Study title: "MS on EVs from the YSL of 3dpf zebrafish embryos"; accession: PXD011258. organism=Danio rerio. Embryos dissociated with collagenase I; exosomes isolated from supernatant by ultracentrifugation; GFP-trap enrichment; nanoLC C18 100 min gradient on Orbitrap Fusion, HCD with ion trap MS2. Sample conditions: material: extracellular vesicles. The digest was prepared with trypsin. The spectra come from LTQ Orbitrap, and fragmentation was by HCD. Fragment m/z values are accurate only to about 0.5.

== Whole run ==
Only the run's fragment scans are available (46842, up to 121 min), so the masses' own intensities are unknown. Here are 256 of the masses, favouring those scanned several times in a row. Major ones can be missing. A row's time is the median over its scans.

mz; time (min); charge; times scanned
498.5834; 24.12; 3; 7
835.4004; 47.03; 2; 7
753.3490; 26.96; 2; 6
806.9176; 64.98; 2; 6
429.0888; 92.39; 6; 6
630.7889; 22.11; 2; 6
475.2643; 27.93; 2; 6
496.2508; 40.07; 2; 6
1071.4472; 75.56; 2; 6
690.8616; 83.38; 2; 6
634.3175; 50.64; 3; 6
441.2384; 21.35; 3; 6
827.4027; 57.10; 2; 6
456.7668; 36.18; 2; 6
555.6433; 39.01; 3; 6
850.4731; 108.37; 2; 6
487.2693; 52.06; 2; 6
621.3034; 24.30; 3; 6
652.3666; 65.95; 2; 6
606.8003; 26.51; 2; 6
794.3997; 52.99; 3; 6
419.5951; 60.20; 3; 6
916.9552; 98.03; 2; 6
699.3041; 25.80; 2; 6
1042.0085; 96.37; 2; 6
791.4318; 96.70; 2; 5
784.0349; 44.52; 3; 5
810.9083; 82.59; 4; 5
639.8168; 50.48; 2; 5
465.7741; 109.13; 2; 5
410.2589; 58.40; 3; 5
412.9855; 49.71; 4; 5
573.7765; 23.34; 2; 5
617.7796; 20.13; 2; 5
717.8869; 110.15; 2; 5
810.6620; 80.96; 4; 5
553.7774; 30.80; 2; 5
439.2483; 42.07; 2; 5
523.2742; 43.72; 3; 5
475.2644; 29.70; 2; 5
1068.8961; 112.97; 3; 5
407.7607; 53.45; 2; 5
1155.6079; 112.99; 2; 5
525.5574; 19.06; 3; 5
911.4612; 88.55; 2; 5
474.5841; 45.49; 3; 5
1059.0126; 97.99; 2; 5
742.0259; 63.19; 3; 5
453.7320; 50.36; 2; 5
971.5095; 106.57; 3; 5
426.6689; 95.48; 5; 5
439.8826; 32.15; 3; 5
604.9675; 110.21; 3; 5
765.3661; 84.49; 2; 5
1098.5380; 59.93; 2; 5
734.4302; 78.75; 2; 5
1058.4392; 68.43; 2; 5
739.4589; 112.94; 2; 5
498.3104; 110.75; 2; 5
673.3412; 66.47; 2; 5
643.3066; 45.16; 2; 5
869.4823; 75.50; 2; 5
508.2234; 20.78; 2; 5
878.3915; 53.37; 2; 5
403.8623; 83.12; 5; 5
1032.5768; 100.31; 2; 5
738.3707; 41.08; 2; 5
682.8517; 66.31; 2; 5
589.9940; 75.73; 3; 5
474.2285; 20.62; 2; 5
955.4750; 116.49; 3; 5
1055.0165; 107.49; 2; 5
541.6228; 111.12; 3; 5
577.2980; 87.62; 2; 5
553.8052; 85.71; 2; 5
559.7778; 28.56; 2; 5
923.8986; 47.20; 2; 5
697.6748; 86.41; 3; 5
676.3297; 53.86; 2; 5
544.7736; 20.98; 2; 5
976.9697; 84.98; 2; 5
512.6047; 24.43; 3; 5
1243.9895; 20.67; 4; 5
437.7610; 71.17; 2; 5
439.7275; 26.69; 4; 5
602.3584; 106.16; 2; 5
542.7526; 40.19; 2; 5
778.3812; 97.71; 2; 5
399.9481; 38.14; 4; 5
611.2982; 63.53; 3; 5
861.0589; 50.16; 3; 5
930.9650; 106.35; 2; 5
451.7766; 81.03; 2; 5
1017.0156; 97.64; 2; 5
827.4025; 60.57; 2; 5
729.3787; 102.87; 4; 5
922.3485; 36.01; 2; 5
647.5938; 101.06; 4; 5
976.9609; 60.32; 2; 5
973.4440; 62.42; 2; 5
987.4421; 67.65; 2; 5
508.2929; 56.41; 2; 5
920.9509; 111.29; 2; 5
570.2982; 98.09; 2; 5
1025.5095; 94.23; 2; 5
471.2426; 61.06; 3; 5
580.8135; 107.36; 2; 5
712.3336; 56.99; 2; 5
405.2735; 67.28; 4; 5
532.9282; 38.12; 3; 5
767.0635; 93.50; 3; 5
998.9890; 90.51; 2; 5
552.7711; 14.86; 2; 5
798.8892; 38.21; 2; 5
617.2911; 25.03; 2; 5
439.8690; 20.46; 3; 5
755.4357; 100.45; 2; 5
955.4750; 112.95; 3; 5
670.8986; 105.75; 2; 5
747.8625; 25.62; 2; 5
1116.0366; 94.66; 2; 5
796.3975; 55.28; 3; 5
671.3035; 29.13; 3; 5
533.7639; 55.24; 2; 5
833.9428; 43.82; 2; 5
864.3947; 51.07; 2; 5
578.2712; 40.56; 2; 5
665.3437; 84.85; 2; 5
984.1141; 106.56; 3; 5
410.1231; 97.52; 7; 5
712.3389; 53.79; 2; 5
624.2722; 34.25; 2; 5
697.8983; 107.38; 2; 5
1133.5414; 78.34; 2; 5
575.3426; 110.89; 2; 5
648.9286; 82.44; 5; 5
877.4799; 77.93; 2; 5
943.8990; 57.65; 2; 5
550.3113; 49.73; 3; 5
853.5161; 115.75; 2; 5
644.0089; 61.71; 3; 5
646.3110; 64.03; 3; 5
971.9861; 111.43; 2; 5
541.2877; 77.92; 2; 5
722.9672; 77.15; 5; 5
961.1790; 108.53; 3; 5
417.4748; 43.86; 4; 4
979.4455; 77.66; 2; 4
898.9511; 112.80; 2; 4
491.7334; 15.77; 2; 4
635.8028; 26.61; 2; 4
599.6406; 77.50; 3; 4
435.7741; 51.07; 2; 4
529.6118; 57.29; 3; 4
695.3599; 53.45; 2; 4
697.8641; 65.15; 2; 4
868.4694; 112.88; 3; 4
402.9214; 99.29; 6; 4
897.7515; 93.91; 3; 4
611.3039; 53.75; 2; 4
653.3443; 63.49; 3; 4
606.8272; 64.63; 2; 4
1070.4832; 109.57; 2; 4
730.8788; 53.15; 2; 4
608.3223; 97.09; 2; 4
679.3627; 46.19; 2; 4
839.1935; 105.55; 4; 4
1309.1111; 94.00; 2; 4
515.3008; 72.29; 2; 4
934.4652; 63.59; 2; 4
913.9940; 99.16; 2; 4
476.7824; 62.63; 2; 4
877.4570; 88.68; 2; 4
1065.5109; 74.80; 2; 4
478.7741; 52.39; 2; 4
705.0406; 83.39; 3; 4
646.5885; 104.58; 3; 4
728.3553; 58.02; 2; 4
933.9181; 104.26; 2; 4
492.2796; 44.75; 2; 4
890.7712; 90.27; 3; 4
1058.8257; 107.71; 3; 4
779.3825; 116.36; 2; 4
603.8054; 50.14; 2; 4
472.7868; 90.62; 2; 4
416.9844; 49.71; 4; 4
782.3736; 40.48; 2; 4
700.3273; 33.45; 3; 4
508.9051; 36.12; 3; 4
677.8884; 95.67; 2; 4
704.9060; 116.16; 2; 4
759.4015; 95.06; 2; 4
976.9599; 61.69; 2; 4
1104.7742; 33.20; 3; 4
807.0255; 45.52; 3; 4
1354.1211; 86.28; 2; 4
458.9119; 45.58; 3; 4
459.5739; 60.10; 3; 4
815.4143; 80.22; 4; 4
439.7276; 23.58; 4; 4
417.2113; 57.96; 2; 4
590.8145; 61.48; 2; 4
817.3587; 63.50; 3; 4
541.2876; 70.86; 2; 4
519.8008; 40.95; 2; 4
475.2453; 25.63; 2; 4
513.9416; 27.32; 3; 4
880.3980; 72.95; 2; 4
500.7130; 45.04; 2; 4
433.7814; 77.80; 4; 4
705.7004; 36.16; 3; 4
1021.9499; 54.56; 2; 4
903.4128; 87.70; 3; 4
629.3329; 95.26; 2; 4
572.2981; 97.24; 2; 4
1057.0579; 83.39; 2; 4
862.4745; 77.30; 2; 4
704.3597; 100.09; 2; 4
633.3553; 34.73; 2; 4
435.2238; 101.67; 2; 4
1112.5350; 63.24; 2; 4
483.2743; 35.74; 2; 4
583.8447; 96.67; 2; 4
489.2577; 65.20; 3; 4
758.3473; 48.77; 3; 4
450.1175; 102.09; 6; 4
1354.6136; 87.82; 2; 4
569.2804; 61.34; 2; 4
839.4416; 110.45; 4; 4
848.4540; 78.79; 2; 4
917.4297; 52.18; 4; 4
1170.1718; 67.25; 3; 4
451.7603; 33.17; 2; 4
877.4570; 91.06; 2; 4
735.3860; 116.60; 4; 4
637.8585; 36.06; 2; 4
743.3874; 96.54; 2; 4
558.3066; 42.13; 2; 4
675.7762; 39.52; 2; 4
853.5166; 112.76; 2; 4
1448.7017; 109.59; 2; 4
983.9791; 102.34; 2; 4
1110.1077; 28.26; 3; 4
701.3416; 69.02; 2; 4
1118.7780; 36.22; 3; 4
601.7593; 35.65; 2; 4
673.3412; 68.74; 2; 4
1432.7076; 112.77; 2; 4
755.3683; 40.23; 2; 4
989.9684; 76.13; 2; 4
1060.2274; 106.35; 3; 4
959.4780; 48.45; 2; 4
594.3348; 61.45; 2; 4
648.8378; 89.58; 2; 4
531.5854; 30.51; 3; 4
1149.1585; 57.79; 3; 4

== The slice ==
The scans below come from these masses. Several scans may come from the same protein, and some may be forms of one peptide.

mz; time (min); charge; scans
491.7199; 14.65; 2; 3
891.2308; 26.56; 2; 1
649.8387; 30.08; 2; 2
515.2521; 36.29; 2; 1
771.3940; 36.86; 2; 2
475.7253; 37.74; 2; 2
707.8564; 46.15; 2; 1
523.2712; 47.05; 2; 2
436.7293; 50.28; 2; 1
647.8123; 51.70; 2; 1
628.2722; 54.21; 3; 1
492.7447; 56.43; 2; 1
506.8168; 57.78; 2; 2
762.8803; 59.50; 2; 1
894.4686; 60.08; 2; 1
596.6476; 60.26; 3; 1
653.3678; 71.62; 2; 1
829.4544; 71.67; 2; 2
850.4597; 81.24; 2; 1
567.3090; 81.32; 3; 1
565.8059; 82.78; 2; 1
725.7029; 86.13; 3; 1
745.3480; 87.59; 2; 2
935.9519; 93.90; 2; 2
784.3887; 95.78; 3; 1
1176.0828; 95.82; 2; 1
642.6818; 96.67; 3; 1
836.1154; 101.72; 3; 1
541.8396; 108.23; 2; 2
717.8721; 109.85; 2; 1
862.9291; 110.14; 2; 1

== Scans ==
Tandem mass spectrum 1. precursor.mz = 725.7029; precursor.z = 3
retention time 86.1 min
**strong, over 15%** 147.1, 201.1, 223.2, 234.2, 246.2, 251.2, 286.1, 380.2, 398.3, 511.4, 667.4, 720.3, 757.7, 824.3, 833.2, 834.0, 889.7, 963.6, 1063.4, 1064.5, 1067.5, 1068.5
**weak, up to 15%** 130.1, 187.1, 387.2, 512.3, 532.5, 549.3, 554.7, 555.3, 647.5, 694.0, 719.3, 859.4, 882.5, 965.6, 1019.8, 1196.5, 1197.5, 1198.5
Matched peaks:
- y1 +K, 147.1
- y2 +V, 246.2
- y5 +SSE, 549.3
- y7 +GI, 719.3
- y8 +Y, 882.5
- y10 +GQ, 1067.5
- y11 +E, 1196.5
- y12++ +H, 667.4
- y15++ +PFS, 833.2
- y16++ +I, 889.7
- y18++ +LF, 1019.8
- b2 +HL, 251.2
- b3 +F, 398.3
- b4 +I, 511.4
- b9++, 554.7
- b11++ +GQ, 647.5
- b13++ +YG, 757.7
- b17++, 965.6
- y1-NH3, 130.1
- b3-H2O, 380.2
- a2, 223.2
- y11 isotope, 1197.5
Possible identities:
1) HLFIPFSHEGQYGISSEVK | 99%

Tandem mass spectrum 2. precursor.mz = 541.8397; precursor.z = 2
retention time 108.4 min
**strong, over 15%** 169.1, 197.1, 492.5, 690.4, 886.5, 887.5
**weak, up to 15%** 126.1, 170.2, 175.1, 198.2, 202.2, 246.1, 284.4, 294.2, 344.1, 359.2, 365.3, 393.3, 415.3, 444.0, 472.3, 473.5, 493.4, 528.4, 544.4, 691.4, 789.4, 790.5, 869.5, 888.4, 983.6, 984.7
Matched peaks:
- y1 +R, 175.1
- y2 +A, 246.1
- y3 +I, 359.2
- y4 +I, 472.3
- y6 +FA, 690.4
- y7 +V, 789.4
- y8 +P, 886.5
- y8++, 444.0
- y9 +P, 983.6
- y9++, 492.5
- b2 +VP, 197.1
- b3 +P, 294.2
- b4 +V, 393.3
- a2, 169.1
- y6 isotope, 691.4
- y7 isotope, 790.5
- y8 isotope, 887.5
- y9 isotope, 984.7
Possible identities:
1) VPPVFAIIAR | 99%

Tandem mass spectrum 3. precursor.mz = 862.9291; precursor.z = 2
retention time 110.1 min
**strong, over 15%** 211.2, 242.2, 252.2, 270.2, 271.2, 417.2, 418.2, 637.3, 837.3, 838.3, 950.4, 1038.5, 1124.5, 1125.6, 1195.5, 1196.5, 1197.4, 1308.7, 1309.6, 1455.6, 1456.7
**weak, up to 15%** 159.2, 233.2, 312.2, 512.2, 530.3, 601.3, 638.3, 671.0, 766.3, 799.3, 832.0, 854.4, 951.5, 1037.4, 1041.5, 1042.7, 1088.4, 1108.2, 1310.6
Matched peaks:
- y5, 637.3
- y6 +E, 766.3
- y7 +A, 837.3
- y8 +I, 950.4
- y9 +S, 1037.4
- y10 +S, 1124.5
- y11 +A, 1195.5
- y12 +I, 1308.7
- y13 +F, 1455.6
- b2 +(ac)-VQ, 270.2
- b3 +F, 417.2
- b4 +I, 530.3
- b5 +A, 601.3
- b10, 1088.4
- b2-H2O, 252.2
- b4-H2O, 512.2
- a2, 242.2
- b3 isotope, 418.2
- y8 isotope, 951.5
- y10 isotope, 1125.6
- y13 isotope, 1456.7
Possible identities:
1) (ac)-VQFIASSIAENDNFK | 80%

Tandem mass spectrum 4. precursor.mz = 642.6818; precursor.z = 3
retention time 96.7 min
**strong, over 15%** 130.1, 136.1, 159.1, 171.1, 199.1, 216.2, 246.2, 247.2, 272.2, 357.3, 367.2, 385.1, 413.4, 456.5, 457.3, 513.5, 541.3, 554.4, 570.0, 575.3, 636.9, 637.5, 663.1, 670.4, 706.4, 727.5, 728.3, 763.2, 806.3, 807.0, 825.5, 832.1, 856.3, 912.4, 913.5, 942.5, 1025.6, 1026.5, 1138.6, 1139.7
Matched peaks:
- y2 +AR, 246.2
- y5 +TID, 575.3
- y7 +HI, 825.5
- y8 +S, 912.4
- y9 +L, 1025.6
- y9++, 513.5
- y10 +I, 1138.6
- y10++, 570.0
- y12++ +SV, 663.1
- y13++ +E, 727.5
- y14++ +A, 763.2
- y15++ +S, 806.3
- y16++ +V, 856.3
- b2 +QS, 216.2
- y6-H2O, 670.4
- b2-NH3, 199.1
- b16-H2O++, 832.1
- y7++ or y11+++, 413.4
- parent-H2O+++, 636.9
- y8 isotope, 913.5
- y10 isotope, 1139.7
Possible identities:
1) QSVSAESVILSHITIDAR | 99%

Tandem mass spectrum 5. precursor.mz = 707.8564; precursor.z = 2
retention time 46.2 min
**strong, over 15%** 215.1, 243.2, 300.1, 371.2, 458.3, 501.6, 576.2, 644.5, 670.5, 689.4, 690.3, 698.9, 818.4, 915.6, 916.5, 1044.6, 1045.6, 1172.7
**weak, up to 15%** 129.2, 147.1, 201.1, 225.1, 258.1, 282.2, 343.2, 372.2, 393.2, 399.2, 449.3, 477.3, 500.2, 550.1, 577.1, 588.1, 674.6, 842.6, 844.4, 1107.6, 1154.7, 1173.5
Matched peaks:
- y1 +K, 147.1
- y8, 818.4
- y9 +P, 915.6
- y9++, 458.3
- y10 +E, 1044.6
- y12 +GA, 1172.7
- b2 +(ac)-AE, 243.2
- b3 +G, 300.1
- b4 +A, 371.2
- b5 +E, 500.2
- y1-H2O, 129.2
- y4-NH3, 399.2
- y9-H2O++, 449.3
- y12-H2O, 1154.7
- b2-H2O, 225.1
- b3-H2O, 282.2
- a2, 215.1
- a4, 343.2
- parent-H2O++, 698.9
- y9 isotope, 916.5
- y10 isotope, 1045.6
- y12 isotope, 1173.5
Possible identities:
1) (ac)-AEGAEPTEATAVVK | 75%

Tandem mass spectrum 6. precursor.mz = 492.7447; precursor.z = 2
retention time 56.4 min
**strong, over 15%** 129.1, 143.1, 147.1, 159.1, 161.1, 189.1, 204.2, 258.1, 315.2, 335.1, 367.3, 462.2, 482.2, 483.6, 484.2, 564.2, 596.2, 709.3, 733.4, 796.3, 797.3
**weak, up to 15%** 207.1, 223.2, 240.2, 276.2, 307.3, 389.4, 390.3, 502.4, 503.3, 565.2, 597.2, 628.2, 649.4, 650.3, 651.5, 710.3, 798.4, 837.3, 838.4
Matched peaks:
- y1 +K, 147.1
- y2 +G, 204.2
- y3 +M, 335.1
- y4 +F, 482.2
- y5 +N, 596.2
- y6 +L, 709.3
- y7 +S, 796.3
- b2 +ST, 189.1
- b3 +S, 276.2
- b5 +LN, 503.3
- b6 +F, 650.3
- y1-H2O, 129.1
- b3-H2O, 258.1
- a2, 161.1
- parent-H2O++, 483.6
- y5 isotope, 597.2
- b6 isotope, 651.5
- y6 isotope, 710.3
Possible identities:
1) STSLNFMGK | 99%

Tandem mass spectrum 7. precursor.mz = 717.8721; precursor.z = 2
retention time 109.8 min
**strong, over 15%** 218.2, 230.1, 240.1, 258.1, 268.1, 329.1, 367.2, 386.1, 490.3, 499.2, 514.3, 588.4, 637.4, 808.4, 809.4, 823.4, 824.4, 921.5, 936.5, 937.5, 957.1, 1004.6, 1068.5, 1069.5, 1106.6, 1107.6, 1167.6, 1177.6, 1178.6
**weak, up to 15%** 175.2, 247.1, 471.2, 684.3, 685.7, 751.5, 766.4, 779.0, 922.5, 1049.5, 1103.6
Matched peaks:
- y1 +R, 175.2
- y4 +PAF, 490.3
- y5 +F, 637.4
- y6 +E, 766.4
- y7 +G, 823.4
- y8 +L, 936.5
- y9 +L, 1049.5
- y10 +G, 1106.6
- y11 +A, 1177.6
- b2 +(cam)-AE, 258.1
- b3 +A, 329.1
- b4 +G, 386.1
- b5 +L, 499.2
- b2-H2O, 240.1
- a2, 230.1
- a5, 471.2
- y7 isotope, 824.4
- y8 isotope, 937.5
- y10 isotope, 1107.6
- y11 isotope, 1178.6
Possible identities:
1) (cam)-AEAGLLGEFPAFR | 65%
2) AE(cam)AGLLGEFPAFR | 5%
The fragments leave the site open.

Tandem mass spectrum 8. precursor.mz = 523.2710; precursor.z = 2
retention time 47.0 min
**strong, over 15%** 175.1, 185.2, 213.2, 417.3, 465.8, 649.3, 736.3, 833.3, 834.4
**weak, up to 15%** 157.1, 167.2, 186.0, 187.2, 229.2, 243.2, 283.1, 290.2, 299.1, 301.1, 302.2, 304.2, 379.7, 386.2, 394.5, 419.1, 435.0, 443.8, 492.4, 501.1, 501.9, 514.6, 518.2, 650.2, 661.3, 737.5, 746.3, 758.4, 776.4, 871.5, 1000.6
Matched peaks:
- y1 +R, 175.1
- y2 +D, 290.2
- y3 +E, 419.1
- y4 +V, 518.2
- y5 +M, 649.3
- y6 +S, 736.3
- y7 +P, 833.3
- y7++, 417.3
- b2 +IV, 213.2
- b8, 871.5
- y1-H2O, 157.1
- a2, 185.2
- parent-H2O++, 514.6
- y5 isotope, 650.2
- y6 isotope, 737.5
- y7 isotope, 834.4
Possible identities:
1) IVPSMVEDR | 99%

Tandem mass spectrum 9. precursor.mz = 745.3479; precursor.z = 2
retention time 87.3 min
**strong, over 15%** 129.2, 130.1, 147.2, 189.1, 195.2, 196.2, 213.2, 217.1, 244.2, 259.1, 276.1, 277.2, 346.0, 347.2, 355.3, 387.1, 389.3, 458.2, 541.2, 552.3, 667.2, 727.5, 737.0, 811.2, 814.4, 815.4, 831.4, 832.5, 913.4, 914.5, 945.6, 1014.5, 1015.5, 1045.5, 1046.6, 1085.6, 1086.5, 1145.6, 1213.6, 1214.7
Matched peaks:
- y1 +K, 147.2
- y2 +E, 276.1
- y3 +L, 389.3
- y4 +Y, 552.3
- y5 +D, 667.2
- y6 +F, 814.4
- y7 +V, 913.4
- y8 +T, 1014.5
- y9 +A, 1085.6
- y10 +Q, 1213.6
- b10, 1214.7
- y1-H2O, 129.2
- b2-H2O, 259.1
- b3-H2O, 387.1
- b4-H2O, 458.2
Possible identities:
1) EM(ox)QATVFDYLEK | 99%

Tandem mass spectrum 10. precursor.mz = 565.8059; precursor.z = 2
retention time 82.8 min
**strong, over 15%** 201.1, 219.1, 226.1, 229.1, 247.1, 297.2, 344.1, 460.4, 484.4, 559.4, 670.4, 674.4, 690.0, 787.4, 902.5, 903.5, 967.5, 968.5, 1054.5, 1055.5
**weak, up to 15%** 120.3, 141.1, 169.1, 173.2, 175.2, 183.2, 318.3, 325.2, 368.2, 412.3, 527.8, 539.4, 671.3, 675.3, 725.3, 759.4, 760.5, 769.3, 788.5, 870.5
Matched peaks:
- y1 +R, 175.2
- y4 +SVV, 460.4
- y5 +V, 559.4
- y6 +D, 674.4
- y7 +I, 787.4
- y8 +D, 902.5
- b2 +DI, 229.1
- b3 +D, 344.1
- b6 +IDV, 671.3
- a2, 201.1
- y6 isotope, 675.3
- y7 isotope, 788.5
- y8 isotope, 903.5
Possible identities:
1) DIDIDVSVVR | 95%

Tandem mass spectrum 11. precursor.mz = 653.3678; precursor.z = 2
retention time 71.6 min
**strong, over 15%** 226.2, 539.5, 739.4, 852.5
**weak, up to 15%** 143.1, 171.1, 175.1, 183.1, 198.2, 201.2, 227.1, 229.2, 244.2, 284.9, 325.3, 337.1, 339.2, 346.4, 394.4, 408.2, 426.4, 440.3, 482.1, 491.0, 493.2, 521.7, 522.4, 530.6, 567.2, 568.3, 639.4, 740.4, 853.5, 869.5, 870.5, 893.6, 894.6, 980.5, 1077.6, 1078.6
Matched peaks:
- y1 +R, 175.1
- y4 +GHA, 440.3
- y7 +SIV, 739.4
- y8 +L, 852.5
- y9 +Q, 980.5
- y9++, 491.0
- y10 +P, 1077.6
- b5, 567.2
- a2, 201.2
- y10++ or y5, 539.5
- y7 isotope, 740.4
- y8 isotope, 853.5
- y10 isotope, 1078.6
Possible identities:
1) DIPQLSIVGHAR | 99%

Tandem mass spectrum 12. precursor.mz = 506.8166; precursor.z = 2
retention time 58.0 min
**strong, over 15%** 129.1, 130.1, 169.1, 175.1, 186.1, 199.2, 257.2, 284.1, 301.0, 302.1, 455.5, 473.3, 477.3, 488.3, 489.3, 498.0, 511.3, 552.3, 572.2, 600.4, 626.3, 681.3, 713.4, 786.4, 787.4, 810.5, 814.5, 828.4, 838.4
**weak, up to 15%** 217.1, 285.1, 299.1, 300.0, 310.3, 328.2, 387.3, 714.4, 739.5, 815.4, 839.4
Matched peaks:
- y1 +R, 175.1
- y3 +IV, 387.3
- y5 +NV, 600.4
- y6 +L, 713.4
- y7 +T, 814.5
- b1 +(ac)-R, 199.2
- b5, 626.3
- b6 +I, 739.5
- b7 +V, 838.4
- y2-NH3, 257.2
- parent-H2O++, 498.0
- y6 isotope, 714.4
- y7 isotope, 815.4
- b7 isotope, 839.4
Possible identities:
1) (ac)-RTLNVIVR | 75%

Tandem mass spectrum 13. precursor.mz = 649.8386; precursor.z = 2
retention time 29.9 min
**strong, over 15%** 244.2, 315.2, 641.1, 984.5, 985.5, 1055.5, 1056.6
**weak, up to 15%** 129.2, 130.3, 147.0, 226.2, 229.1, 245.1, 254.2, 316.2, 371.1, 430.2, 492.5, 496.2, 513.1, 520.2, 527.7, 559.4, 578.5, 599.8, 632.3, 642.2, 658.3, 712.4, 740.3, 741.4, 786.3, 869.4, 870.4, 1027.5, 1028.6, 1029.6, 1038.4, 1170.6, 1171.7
Matched peaks:
- y1 +K, 147.0
- y2 +P, 244.2
- y3 +A, 315.2
- y4 +D, 430.2
- y6 +VE, 658.3
- y7 +Q, 786.3
- b4, 513.1
- b6 +QV, 740.3
- b7 +E, 869.4
- b8 +D, 984.5
- b9 +A, 1055.5
- y1-H2O, 129.2
- y2-H2O, 226.2
- b2-NH3, 254.2
- b4-NH3, 496.2
- b9-NH3, 1038.4
- a6, 712.4
- a9, 1027.5
- parent-H2O++, 641.1
- b6 isotope, 741.4
- b7 isotope, 870.4
- b8 isotope, 985.5
- b9 isotope, 1056.6
Possible identities:
1) NRLEQVEDAPK | 99%

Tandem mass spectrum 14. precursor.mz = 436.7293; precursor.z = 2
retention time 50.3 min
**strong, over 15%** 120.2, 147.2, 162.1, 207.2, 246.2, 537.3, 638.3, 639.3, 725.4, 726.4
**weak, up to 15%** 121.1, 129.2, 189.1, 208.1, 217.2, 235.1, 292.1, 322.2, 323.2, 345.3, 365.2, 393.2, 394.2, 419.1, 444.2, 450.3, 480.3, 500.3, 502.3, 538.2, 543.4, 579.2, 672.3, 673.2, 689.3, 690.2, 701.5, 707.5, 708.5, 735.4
Matched peaks:
- y1 +K, 147.2
- y2 +V, 246.2
- y3 +F, 393.2
- y4 +G, 450.3
- y5 +S, 537.3
- y6 +T, 638.3
- y7 +S, 725.4
- b2 +FS, 235.1
- b5 +TSG, 480.3
- y1-H2O, 129.2
- y7-H2O, 707.5
- b2-H2O, 217.2
- a2, 207.2
- y3 isotope, 394.2
- y5 isotope, 538.2
- y6 isotope, 639.3
Possible identities:
1) FSTSGFVK | 99%

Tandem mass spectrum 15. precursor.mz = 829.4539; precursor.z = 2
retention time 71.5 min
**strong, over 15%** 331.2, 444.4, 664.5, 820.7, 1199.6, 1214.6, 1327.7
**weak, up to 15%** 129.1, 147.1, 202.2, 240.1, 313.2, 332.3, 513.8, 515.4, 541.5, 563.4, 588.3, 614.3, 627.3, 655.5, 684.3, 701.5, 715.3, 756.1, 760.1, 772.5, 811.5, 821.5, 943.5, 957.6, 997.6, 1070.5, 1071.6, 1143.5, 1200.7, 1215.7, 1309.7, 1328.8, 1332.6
Matched peaks:
- y1 +K, 147.1
- y4 +LPS, 444.4
- y5 +A, 515.4
- y6 +V, 614.3
- y7 +T, 715.3
- y9 +EL, 957.6
- y10 +L, 1070.5
- y11 +E, 1199.6
- y14++ +SEK, 772.5
- b2 +NS, 202.2
- b5 +EKE, 588.3
- b6 +L, 701.5
- b8 +EL, 943.5
- b10 +TV, 1143.5
- b11 +A, 1214.6
- y1-H2O, 129.1
- y8-NH3, 811.5
- b6-NH3, 684.3
- b3-H2O or y3-H2O, 313.2
- y3 or b3, 331.2
- y12++ or b12++, 664.5
- y12 or b12, 1327.7
- parent-H2O++, 820.7
- y10 isotope, 1071.6
- y11 isotope, 1200.7
- b11 isotope, 1215.7
Possible identities:
1) NSEKELELTVALPSK | 99%

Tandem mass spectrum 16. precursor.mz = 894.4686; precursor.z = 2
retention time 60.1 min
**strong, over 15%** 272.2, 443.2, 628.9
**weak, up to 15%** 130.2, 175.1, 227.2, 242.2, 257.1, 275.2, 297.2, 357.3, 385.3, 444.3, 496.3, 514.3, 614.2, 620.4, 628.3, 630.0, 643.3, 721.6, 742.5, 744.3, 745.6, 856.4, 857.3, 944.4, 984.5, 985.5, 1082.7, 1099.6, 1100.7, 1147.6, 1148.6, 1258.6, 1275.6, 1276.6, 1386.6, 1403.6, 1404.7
Matched peaks:
- y2 +QK, 275.2
- y4 +PA, 443.2
- y5 +A, 514.3
- y6 +E, 643.3
- y7 +V, 742.5
- y8 +N, 856.4
- y9 +Q, 984.5
- y10 +Y, 1147.6
- y11 +Q, 1275.6
- y12 +Q, 1403.6
- b3 +SAL, 272.2
- b4 +I, 385.3
- y1-NH3, 130.2
- y2-H2O, 257.1
- y11-NH3, 1258.6
- y12-NH3, 1386.6
- a4, 357.3
- y4 isotope, 444.3
- y8 isotope, 857.3
- y9 isotope, 985.5
- y10 isotope, 1148.6
- y11 isotope, 1276.6
- y12 isotope, 1404.7
Possible identities:
1) SALIQQYQNVEAPAQK | 99%

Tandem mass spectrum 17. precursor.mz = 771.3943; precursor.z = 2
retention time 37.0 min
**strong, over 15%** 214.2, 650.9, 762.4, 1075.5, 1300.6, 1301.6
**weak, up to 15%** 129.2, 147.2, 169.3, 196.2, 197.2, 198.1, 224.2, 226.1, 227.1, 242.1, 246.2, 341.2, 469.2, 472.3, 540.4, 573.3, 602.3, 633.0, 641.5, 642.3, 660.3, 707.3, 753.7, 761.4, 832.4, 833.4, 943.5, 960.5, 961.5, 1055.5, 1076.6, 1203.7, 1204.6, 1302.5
Matched peaks:
- y1 +K, 147.2
- y2 +V, 246.2
- y4 +PE, 472.3
- y5 +T, 573.3
- y6 +S, 660.3
- y7 +T, 761.4
- y8 +A, 832.4
- y9 +Q, 960.5
- y10 +D, 1075.5
- y11 +Q, 1203.7
- y11++, 602.3
- y12 +P, 1300.6
- y12++, 650.9
- y13++ +L, 707.3
- b2 +QL, 242.1
- y1-H2O, 129.2
- y6-H2O, 642.3
- y9-NH3, 943.5
- b2-H2O, 224.2
- a2, 214.2
- parent-H2O++, 762.4
- y8 isotope, 833.4
- y9 isotope, 961.5
- y10 isotope, 1076.6
- y11 isotope, 1204.6
- y12 isotope, 1301.6
Possible identities:
1) QLPQDQATSTPEVK | 99%

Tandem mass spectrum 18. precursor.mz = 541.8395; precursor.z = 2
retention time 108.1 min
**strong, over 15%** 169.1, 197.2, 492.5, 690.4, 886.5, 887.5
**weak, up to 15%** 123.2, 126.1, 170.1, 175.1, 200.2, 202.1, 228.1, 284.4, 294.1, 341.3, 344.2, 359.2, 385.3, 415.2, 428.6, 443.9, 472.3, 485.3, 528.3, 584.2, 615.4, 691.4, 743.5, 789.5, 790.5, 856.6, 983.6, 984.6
The same precursor as scan 2 and at about the same time. The peaks in common include scan 2's y3, y4, y6, y7, y8, y8++, y9 and y9++.
Matched peaks:
- y1 +R, 175.1
- y3 +IA, 359.2
- y4 +I, 472.3
- y6 +FA, 690.4
- y7 +V, 789.5
- y8 +P, 886.5
- y8++, 443.9
- y9 +P, 983.6
- y9++, 492.5
- b2 +VP, 197.2
- b3 +P, 294.1
- a2, 169.1
- y6 isotope, 691.4
- y7 isotope, 790.5
- y8 isotope, 887.5
- y9 isotope, 984.6
Possible identities:
1) VPPVFAIIAR | 99%

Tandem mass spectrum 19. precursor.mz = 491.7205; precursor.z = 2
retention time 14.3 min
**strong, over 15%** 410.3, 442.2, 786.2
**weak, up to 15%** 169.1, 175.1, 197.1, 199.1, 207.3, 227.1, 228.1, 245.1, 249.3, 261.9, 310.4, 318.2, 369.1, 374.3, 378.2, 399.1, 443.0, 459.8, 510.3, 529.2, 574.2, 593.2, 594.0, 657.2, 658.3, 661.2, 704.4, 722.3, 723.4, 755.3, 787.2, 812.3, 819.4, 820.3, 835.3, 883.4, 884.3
Matched peaks:
- y1 +R, 175.1
- y4 +TM(ox)S, 510.3
- y5 +M(ox), 657.2
- y6 +E, 786.2
- y7 +P, 883.4
- y7++, 442.2
- b2 +VP, 197.1
- b5 +EM(ox)T, 574.2
- a2, 169.1
- y6 isotope, 787.2
- y7 isotope, 884.3
Possible identities:
1) VPEM(ox)TM(ox)SR | 99%

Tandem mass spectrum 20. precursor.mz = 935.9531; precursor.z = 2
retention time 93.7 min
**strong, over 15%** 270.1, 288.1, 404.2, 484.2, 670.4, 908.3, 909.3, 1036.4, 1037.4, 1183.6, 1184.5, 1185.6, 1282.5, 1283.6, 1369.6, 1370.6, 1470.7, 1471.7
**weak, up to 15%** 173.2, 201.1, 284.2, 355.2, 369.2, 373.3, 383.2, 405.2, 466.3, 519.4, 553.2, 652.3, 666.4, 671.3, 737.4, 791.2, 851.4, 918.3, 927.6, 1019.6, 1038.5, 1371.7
Matched peaks:
- y4, 404.2
- y5 +D, 519.4
- y6 +F, 666.4
- y7 +A, 737.4
- y8 +N, 851.4
- y9 +G, 908.3
- y10 +Q, 1036.4
- y11 +F, 1183.6
- y12 +V, 1282.5
- y13 +S, 1369.6
- y14 +T, 1470.7
- b2 +EA, 201.1
- b3 +S, 288.1
- b3-H2O, 270.1
- b4-H2O, 383.2
- b5-H2O, 484.2
- b7-H2O, 670.4
- a2, 173.2
- y4 isotope, 405.2
- b7-H2O isotope, 671.3
- y10 isotope, 1037.4
- y14 isotope, 1471.7
Possible identities:
1) EASLTSVFQGNAFDGTAR | 99%

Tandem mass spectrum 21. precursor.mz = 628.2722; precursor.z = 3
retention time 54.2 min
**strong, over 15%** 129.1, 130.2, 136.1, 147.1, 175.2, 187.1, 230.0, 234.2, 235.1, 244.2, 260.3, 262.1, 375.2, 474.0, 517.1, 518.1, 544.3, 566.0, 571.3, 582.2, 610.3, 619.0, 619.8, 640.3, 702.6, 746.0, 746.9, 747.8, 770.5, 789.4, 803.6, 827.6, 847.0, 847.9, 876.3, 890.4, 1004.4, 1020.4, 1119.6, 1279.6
Matched peaks:
- y1 +K, 147.1
- y2 +I, 260.3
- y3 +D, 375.2
- y6 +YNH, 789.4
- y7 +S, 876.3
- y9 +GA, 1004.4
- y10 +D, 1119.6
- y11 +C(cam), 1279.6
- y11++, 640.3
- y13++ +FI, 770.5
- y14++ +N, 827.6
- b2 +ND, 230.0
- y1-H2O, 129.1
- b13-H2O++, 746.0
- b14-H2O++, 803.6
- y8++ or b4-NH3, 474.0
- imm Y, 136.1
Possible identities:
1) NDNFIC(cam)DGASYNHDIK | 99%

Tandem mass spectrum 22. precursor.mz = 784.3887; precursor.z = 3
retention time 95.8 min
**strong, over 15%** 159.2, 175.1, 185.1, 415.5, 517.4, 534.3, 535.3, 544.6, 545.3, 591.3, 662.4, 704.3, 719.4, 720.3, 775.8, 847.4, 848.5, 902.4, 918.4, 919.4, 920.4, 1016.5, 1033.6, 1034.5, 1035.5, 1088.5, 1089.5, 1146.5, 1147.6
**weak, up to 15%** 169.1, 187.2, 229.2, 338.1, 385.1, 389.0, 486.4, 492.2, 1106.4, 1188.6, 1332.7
Matched peaks:
- y1 +R, 175.1
- y2 +Y, 338.1
- y4 +PV, 534.3
- y5 +Q, 662.4
- y6 +G, 719.4
- y7 +Q, 847.4
- y8 +A, 918.4
- y9 +D, 1033.6
- y10 +I, 1146.5
- y12 +SV, 1332.7
- b4, 492.2
- b5 +V, 591.3
- b6 +L, 704.3
- b10, 1106.4
- y9-NH3, 1016.5
- b2-H2O, 185.1
- b8-H2O, 902.4
- b10-H2O, 1088.5
- b10-H2O++, 544.6
- y9++ or y4-NH3, 517.4
- y4 isotope, 535.3
- y9 isotope, 1034.5
- b10-H2O isotope, 1089.5
Possible identities:
1) TTEC(cam)VLSEVSVIDAQGQPVYR | 99%

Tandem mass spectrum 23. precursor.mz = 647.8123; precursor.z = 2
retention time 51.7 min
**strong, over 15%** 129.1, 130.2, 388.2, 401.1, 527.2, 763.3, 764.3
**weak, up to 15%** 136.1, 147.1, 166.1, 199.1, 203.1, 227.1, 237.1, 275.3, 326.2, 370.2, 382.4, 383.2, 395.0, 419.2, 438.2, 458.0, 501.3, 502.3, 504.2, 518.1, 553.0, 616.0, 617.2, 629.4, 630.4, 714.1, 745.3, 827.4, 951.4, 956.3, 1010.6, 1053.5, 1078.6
Matched peaks:
- y1 +K, 147.1
- y2 +Q, 275.3
- y3 +Y, 438.2
- y6 +PLD, 763.3
- y6++, 382.4
- y9 +SDI, 1078.6
- b4, 419.2
- b6 +IP, 629.4
- y1-H2O, 129.1
- y1-NH3, 130.2
- y6-H2O, 745.3
- b2-H2O, 199.1
- b4-H2O, 401.1
- imm Y, 136.1
- y6 isotope, 764.3
Possible identities:
1) ESSDIPLDYQK | 99%

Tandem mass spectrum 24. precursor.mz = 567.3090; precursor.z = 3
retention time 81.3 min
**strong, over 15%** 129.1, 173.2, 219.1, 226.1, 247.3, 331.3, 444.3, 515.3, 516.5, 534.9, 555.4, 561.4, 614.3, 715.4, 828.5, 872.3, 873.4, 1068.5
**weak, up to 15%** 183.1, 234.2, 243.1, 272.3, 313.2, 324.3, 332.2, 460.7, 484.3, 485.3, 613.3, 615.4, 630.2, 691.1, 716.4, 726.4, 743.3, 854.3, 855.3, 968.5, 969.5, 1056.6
Against scan 15, the neutral mass is about 42.01 Da heavier. The peaks in common include scan 15's y4, y5, y6 and y7. Moved by the same mass: scan 15's b5 to 630.2, b6 to 743.3.
Matched peaks:
- y2 +SK, 234.2
- y3 +P, 331.3
- y4 +L, 444.3
- y5 +A, 515.3
- y6 +V, 614.3
- y7 +T, 715.4
- y8 +L, 828.5
- b5, 630.2
- b6 +L, 743.3
- b7 +E, 872.3
- y3-H2O, 313.2
- b2-H2O, 226.1
- b5-NH3, 613.3
- b8-NH3, 968.5
- b8-H2O++, 484.3
- b9-H2O, 1068.5
- b9-H2O++, 534.9
- a1 or y1-H2O, 129.1
- parent-H2O+++, 561.4
- y5 isotope, 516.5
- y6 isotope, 615.4
- y7 isotope, 716.4
- b7 isotope, 873.4
Possible identities:
1) (ac)-NSEKELELTVALPSK | 90%

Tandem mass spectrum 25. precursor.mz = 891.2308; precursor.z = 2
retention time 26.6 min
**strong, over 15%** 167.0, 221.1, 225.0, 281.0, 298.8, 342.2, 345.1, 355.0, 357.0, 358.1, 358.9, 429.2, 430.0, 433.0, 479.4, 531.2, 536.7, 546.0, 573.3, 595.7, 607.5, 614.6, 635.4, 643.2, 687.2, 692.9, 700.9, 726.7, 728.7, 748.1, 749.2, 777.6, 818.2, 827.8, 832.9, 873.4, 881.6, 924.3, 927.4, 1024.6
Matched peaks: no ion series assigned
Possible identities: unidentified

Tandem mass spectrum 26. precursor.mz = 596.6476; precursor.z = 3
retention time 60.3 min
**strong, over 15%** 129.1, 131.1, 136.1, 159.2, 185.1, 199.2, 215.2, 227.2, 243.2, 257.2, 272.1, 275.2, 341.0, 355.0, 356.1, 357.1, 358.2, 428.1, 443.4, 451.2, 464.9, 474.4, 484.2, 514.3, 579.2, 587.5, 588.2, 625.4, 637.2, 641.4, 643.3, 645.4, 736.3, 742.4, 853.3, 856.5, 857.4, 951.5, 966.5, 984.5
The same neutral mass as scan 16, in a different charge state and at about the same time. Shared peaks include scan 16's b3, y2, y4, y5, y6, y7, y8 and y9.
Matched peaks:
- y2 +QK, 275.2
- y4 +PA, 443.4
- y5 +A, 514.3
- y6 +E, 643.3
- y7 +V, 742.4
- y8 +N, 856.5
- y9 +Q, 984.5
- b2 +SA, 159.2
- b3 +L, 272.1
- b6 +IQQ, 641.4
- y1-H2O, 129.1
- a2, 131.1
- y2-H2O or b5++, 257.2
- y9-NH3++ or y9-H2O++, 484.2
- imm Y, 136.1
- y8 isotope, 857.4
Possible identities:
1) SALIQQYQNVEAPAQK | 99%

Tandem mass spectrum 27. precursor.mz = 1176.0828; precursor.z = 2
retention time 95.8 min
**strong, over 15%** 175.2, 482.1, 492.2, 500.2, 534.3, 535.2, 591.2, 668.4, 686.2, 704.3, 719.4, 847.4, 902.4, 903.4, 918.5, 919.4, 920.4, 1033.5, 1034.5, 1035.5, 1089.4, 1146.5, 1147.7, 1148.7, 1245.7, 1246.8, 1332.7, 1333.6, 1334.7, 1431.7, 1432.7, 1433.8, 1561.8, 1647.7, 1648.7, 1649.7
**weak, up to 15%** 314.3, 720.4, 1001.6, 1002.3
Same neutral mass as scan 22, in a different charge state and at about the same time. Shared peaks include scan 22's b6, y4, y6, y7, y8, y9, y10 and y12.
Matched peaks:
- y4, 534.3
- y6 +GQ, 719.4
- y7 +Q, 847.4
- y8 +A, 918.5
- y9 +D, 1033.5
- y10 +I, 1146.5
- y11 +V, 1245.7
- y12 +S, 1332.7
- y13 +V, 1431.7
- y15 +SE, 1647.7
- b4, 492.2
- b5 +V, 591.2
- b6 +L, 704.3
- b8 +SE, 920.4
- b3-H2O, 314.3
- b6-H2O, 686.2
- b8-H2O, 902.4
- b10-NH3, 1089.4
- y1 or a2, 175.2
- y18-H2O++ or b9-H2O, 1001.6
- y4 isotope, 535.2
- y6 isotope, 720.4
- y8 isotope, 919.4
- y9 isotope, 1034.5
- y10 isotope, 1147.7
- y11 isotope, 1246.8
- y12 isotope, 1333.6
- y13 isotope, 1432.7
- y15 isotope, 1648.7
Possible identities:
1) TTEC(cam)VLSEVSVIDAQGQPVYR | 99%

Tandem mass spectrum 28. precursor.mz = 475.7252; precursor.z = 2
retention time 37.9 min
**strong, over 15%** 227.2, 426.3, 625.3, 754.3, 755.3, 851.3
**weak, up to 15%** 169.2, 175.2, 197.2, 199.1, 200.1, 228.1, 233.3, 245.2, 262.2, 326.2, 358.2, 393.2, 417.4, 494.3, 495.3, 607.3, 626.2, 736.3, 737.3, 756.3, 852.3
Compared with scan 19, this peptide measures about 31.99 Da lighter. The peaks in common include scan 19's b2 and y1. Moved by the same mass, divided by the ion's charge: that scan's y5 to 625.3, y6 to 754.3, y7 to 851.3, y7++ to 426.3.
Matched peaks:
- y1 +R, 175.2
- y2 +S, 262.2
- y3 +M, 393.2
- y4 +T, 494.3
- y5 +M, 625.3
- y6 +E, 754.3
- y7 +P, 851.3
- y7++, 426.3
- b2 +VP, 197.2
- b3 +E, 326.2
- y5-H2O, 607.3
- y6-H2O, 736.3
- y7-H2O++, 417.4
- a2, 169.2
- y4 isotope, 495.3
- y5 isotope, 626.2
- y6 isotope, 755.3
- y7 isotope, 852.3
Possible identities:
1) VPEMTMSR | 99%

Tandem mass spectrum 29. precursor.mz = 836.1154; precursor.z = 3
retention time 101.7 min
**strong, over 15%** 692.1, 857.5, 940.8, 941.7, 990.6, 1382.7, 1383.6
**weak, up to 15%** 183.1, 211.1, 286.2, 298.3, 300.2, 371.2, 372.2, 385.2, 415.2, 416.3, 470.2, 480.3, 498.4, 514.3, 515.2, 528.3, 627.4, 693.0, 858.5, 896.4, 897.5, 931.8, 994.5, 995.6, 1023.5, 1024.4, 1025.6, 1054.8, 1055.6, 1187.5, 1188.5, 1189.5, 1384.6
Matched peaks:
- y8, 857.5
- y12, 1382.7
- y12++, 692.1
- y17++, 940.8
- y19++ +EV, 1054.8
- b3 +IN(deam)G, 286.2
- b5 +LE, 528.3
- b2-H2O, 211.1
- a4, 371.2
- a9, 896.4
- b6 or y17+++, 627.4
- y8 isotope, 858.5
Possible identities:
1) IN(deam)GLEVPISSLPYQHPSGSIQIR | 90%

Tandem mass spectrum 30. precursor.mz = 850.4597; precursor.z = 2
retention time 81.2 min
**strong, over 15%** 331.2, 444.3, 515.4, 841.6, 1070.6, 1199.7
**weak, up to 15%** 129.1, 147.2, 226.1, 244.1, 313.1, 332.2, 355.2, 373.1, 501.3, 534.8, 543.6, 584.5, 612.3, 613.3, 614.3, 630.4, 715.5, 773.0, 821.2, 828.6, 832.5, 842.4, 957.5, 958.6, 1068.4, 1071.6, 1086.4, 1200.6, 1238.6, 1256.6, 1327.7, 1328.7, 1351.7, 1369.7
The same neutral mass as scan 24, in a different charge state and at about the same time. Recurring here: that scan's b5, y3, y4, y5, y6, y7 and y8.
Matched peaks:
- y1 +K, 147.2
- y3 +PS, 331.2
- y4 +L, 444.3
- y5 +A, 515.4
- y6 +V, 614.3
- y7 +T, 715.5
- y8 +L, 828.6
- y9 +E, 957.5
- y10 +L, 1070.6
- y11 +E, 1199.7
- y12 +K, 1327.7
- b2 +(ac)-NS, 244.1
- b3 +E, 373.1
- b4 +K, 501.3
- b5 +E, 630.4
- b9, 1086.4
- b11 +VA, 1256.6
- b12 +L, 1369.7
- y3-H2O, 313.1
- b2-H2O, 226.1
- b3-H2O, 355.2
- b5-H2O, 612.3
- b9-H2O++, 534.8
- b11-H2O, 1238.6
- b12-H2O, 1351.7
- a1 or y1-H2O, 129.1
- parent-H2O++, 841.6
- y9 isotope, 958.6
- y10 isotope, 1071.6
- y11 isotope, 1200.6
- y12 isotope, 1328.7
Possible identities:
1) (ac)-NSEKELELTVALPSK | 85%

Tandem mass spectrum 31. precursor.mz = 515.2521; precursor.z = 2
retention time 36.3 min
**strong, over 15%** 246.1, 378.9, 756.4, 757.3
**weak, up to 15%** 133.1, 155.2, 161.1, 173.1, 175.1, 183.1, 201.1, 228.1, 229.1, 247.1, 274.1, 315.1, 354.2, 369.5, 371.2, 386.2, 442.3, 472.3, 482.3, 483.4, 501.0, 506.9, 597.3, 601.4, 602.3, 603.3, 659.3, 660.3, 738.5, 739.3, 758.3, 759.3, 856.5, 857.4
Matched peaks:
- y1 +R, 175.1
- y4 +APV, 442.3
- y5 +C(cam), 602.3
- y6 +G, 659.3
- y7 +P, 756.4
- y7++, 378.9
- a1, 133.1
- a2, 246.1
- b2 or y2, 274.1
- y5 isotope, 603.3
- y6 isotope, 660.3
- y7 isotope, 757.3
Possible identities:
1) C(cam)LPGC(cam)APVR | 99%

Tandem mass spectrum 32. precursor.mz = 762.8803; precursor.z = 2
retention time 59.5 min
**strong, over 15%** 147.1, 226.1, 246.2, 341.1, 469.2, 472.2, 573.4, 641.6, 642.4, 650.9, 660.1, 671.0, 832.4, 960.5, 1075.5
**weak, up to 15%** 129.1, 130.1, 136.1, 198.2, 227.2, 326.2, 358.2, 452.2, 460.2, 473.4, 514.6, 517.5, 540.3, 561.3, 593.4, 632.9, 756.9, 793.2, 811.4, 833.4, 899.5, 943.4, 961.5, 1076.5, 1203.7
Against scan 17, this peptide measures about 17.03 Da lighter. Shared peaks include scan 17's y2, y4, y5, y6, y8, y9, y10 and y12++.
Matched peaks:
- y1 +K, 147.1
- y2 +V, 246.2
- y4 +PE, 472.2
- y5 +T, 573.4
- y6 +S, 660.1
- y8 +AT, 832.4
- y9 +Q, 960.5
- y10 +D, 1075.5
- y12++ +PQ, 650.9
- y1-H2O, 129.1
- y1-NH3, 130.1
- y3-NH3, 358.2
- y9-NH3, 943.4
- y11-H2O++, 593.4
- y4 isotope, 473.4
- y8 isotope, 833.4
- y9 isotope, 961.5
- y10 isotope, 1076.5
Possible identities:
1) (pyro)-QLPQDQATSTPEVK | 99%

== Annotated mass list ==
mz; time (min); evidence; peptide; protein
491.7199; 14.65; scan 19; VPEM(ox)TM(ox)SR; vtg2
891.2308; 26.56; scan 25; unknown; -
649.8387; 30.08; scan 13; NRLEQVEDAPK; apoba
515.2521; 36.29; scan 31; C(cam)LPGC(cam)APVR; vtg2
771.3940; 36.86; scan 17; QLPQDQATSTPEVK; apoba
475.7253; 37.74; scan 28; VPEMTMSR; vtg2
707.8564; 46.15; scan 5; (ac)-AEGAEPTEATAVVK (uncertain); apoba, if the peptide is right
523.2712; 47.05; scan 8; IVPSMVEDR; apoba
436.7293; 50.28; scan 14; FSTSGFVK; apoba
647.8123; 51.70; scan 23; ESSDIPLDYQK; apoba
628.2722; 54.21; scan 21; NDNFIC(cam)DGASYNHDIK; apoba
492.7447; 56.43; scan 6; STSLNFMGK; apoba
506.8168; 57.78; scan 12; (ac)-RTLNVIVR (uncertain); vtg2, if the peptide is right
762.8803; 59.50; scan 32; (pyro)-QLPQDQATSTPEVK; apoba
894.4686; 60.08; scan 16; SALIQQYQNVEAPAQK; apoba
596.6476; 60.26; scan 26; SALIQQYQNVEAPAQK; apoba
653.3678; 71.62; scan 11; DIPQLSIVGHAR; apoba
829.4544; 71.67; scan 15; NSEKELELTVALPSK; vtg2
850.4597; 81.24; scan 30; (ac)-NSEKELELTVALPSK; vtg2
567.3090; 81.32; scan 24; (ac)-NSEKELELTVALPSK; vtg2
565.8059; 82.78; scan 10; DIDIDVSVVR; apoba
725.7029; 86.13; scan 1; HLFIPFSHEGQYGISSEVK; apoba
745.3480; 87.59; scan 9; EM(ox)QATVFDYLEK; apoba
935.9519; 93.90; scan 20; EASLTSVFQGNAFDGTAR; apoba
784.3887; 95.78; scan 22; TTEC(cam)VLSEVSVIDAQGQPVYR; apoba
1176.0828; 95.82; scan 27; TTEC(cam)VLSEVSVIDAQGQPVYR; apoba
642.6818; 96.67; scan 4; QSVSAESVILSHITIDAR; apoba
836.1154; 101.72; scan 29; IN(deam)GLEVPISSLPYQHPSGSIQIR; vtg2
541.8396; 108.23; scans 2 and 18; VPPVFAIIAR; vtg2
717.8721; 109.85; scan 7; (cam)-AEAGLLGEFPAFR (uncertain); vtg2, if the peptide is right
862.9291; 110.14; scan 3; (ac)-VQFIASSIAENDNFK (uncertain); vtg2, if the peptide is right

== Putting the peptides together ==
- Scans 1, 4, 6, 8, 9, 10, 11, 13, 14, 16, 17, 20, 21, 22, 23, 26, 27 and 32: 15 peptides of Apolipoprotein B-100 (apoba, A0A8N7T7N7). These scans cover residues 85-105, 186-195, 253-271, 440-453, 529-544, 741-751, 787-795, 929-937, 1080-1091, 1674-1691, 1737-1752, 1991-2009, 2423-2434 and 2912-2929 of its 4416 residues. Scan 5 may belong here too.
- Scans 2, 15, 18, 19, 24, 28, 29, 30 and 31: 5 peptides of Vitellogenin 2 (vtg2, Q1MTC4). These scans cover residues 1165-1174, 1295-1309, 1318-1325, 1440-1462 and 1576-1584 of its 1631 residues. Scans 3, 7 and 12 may belong here too.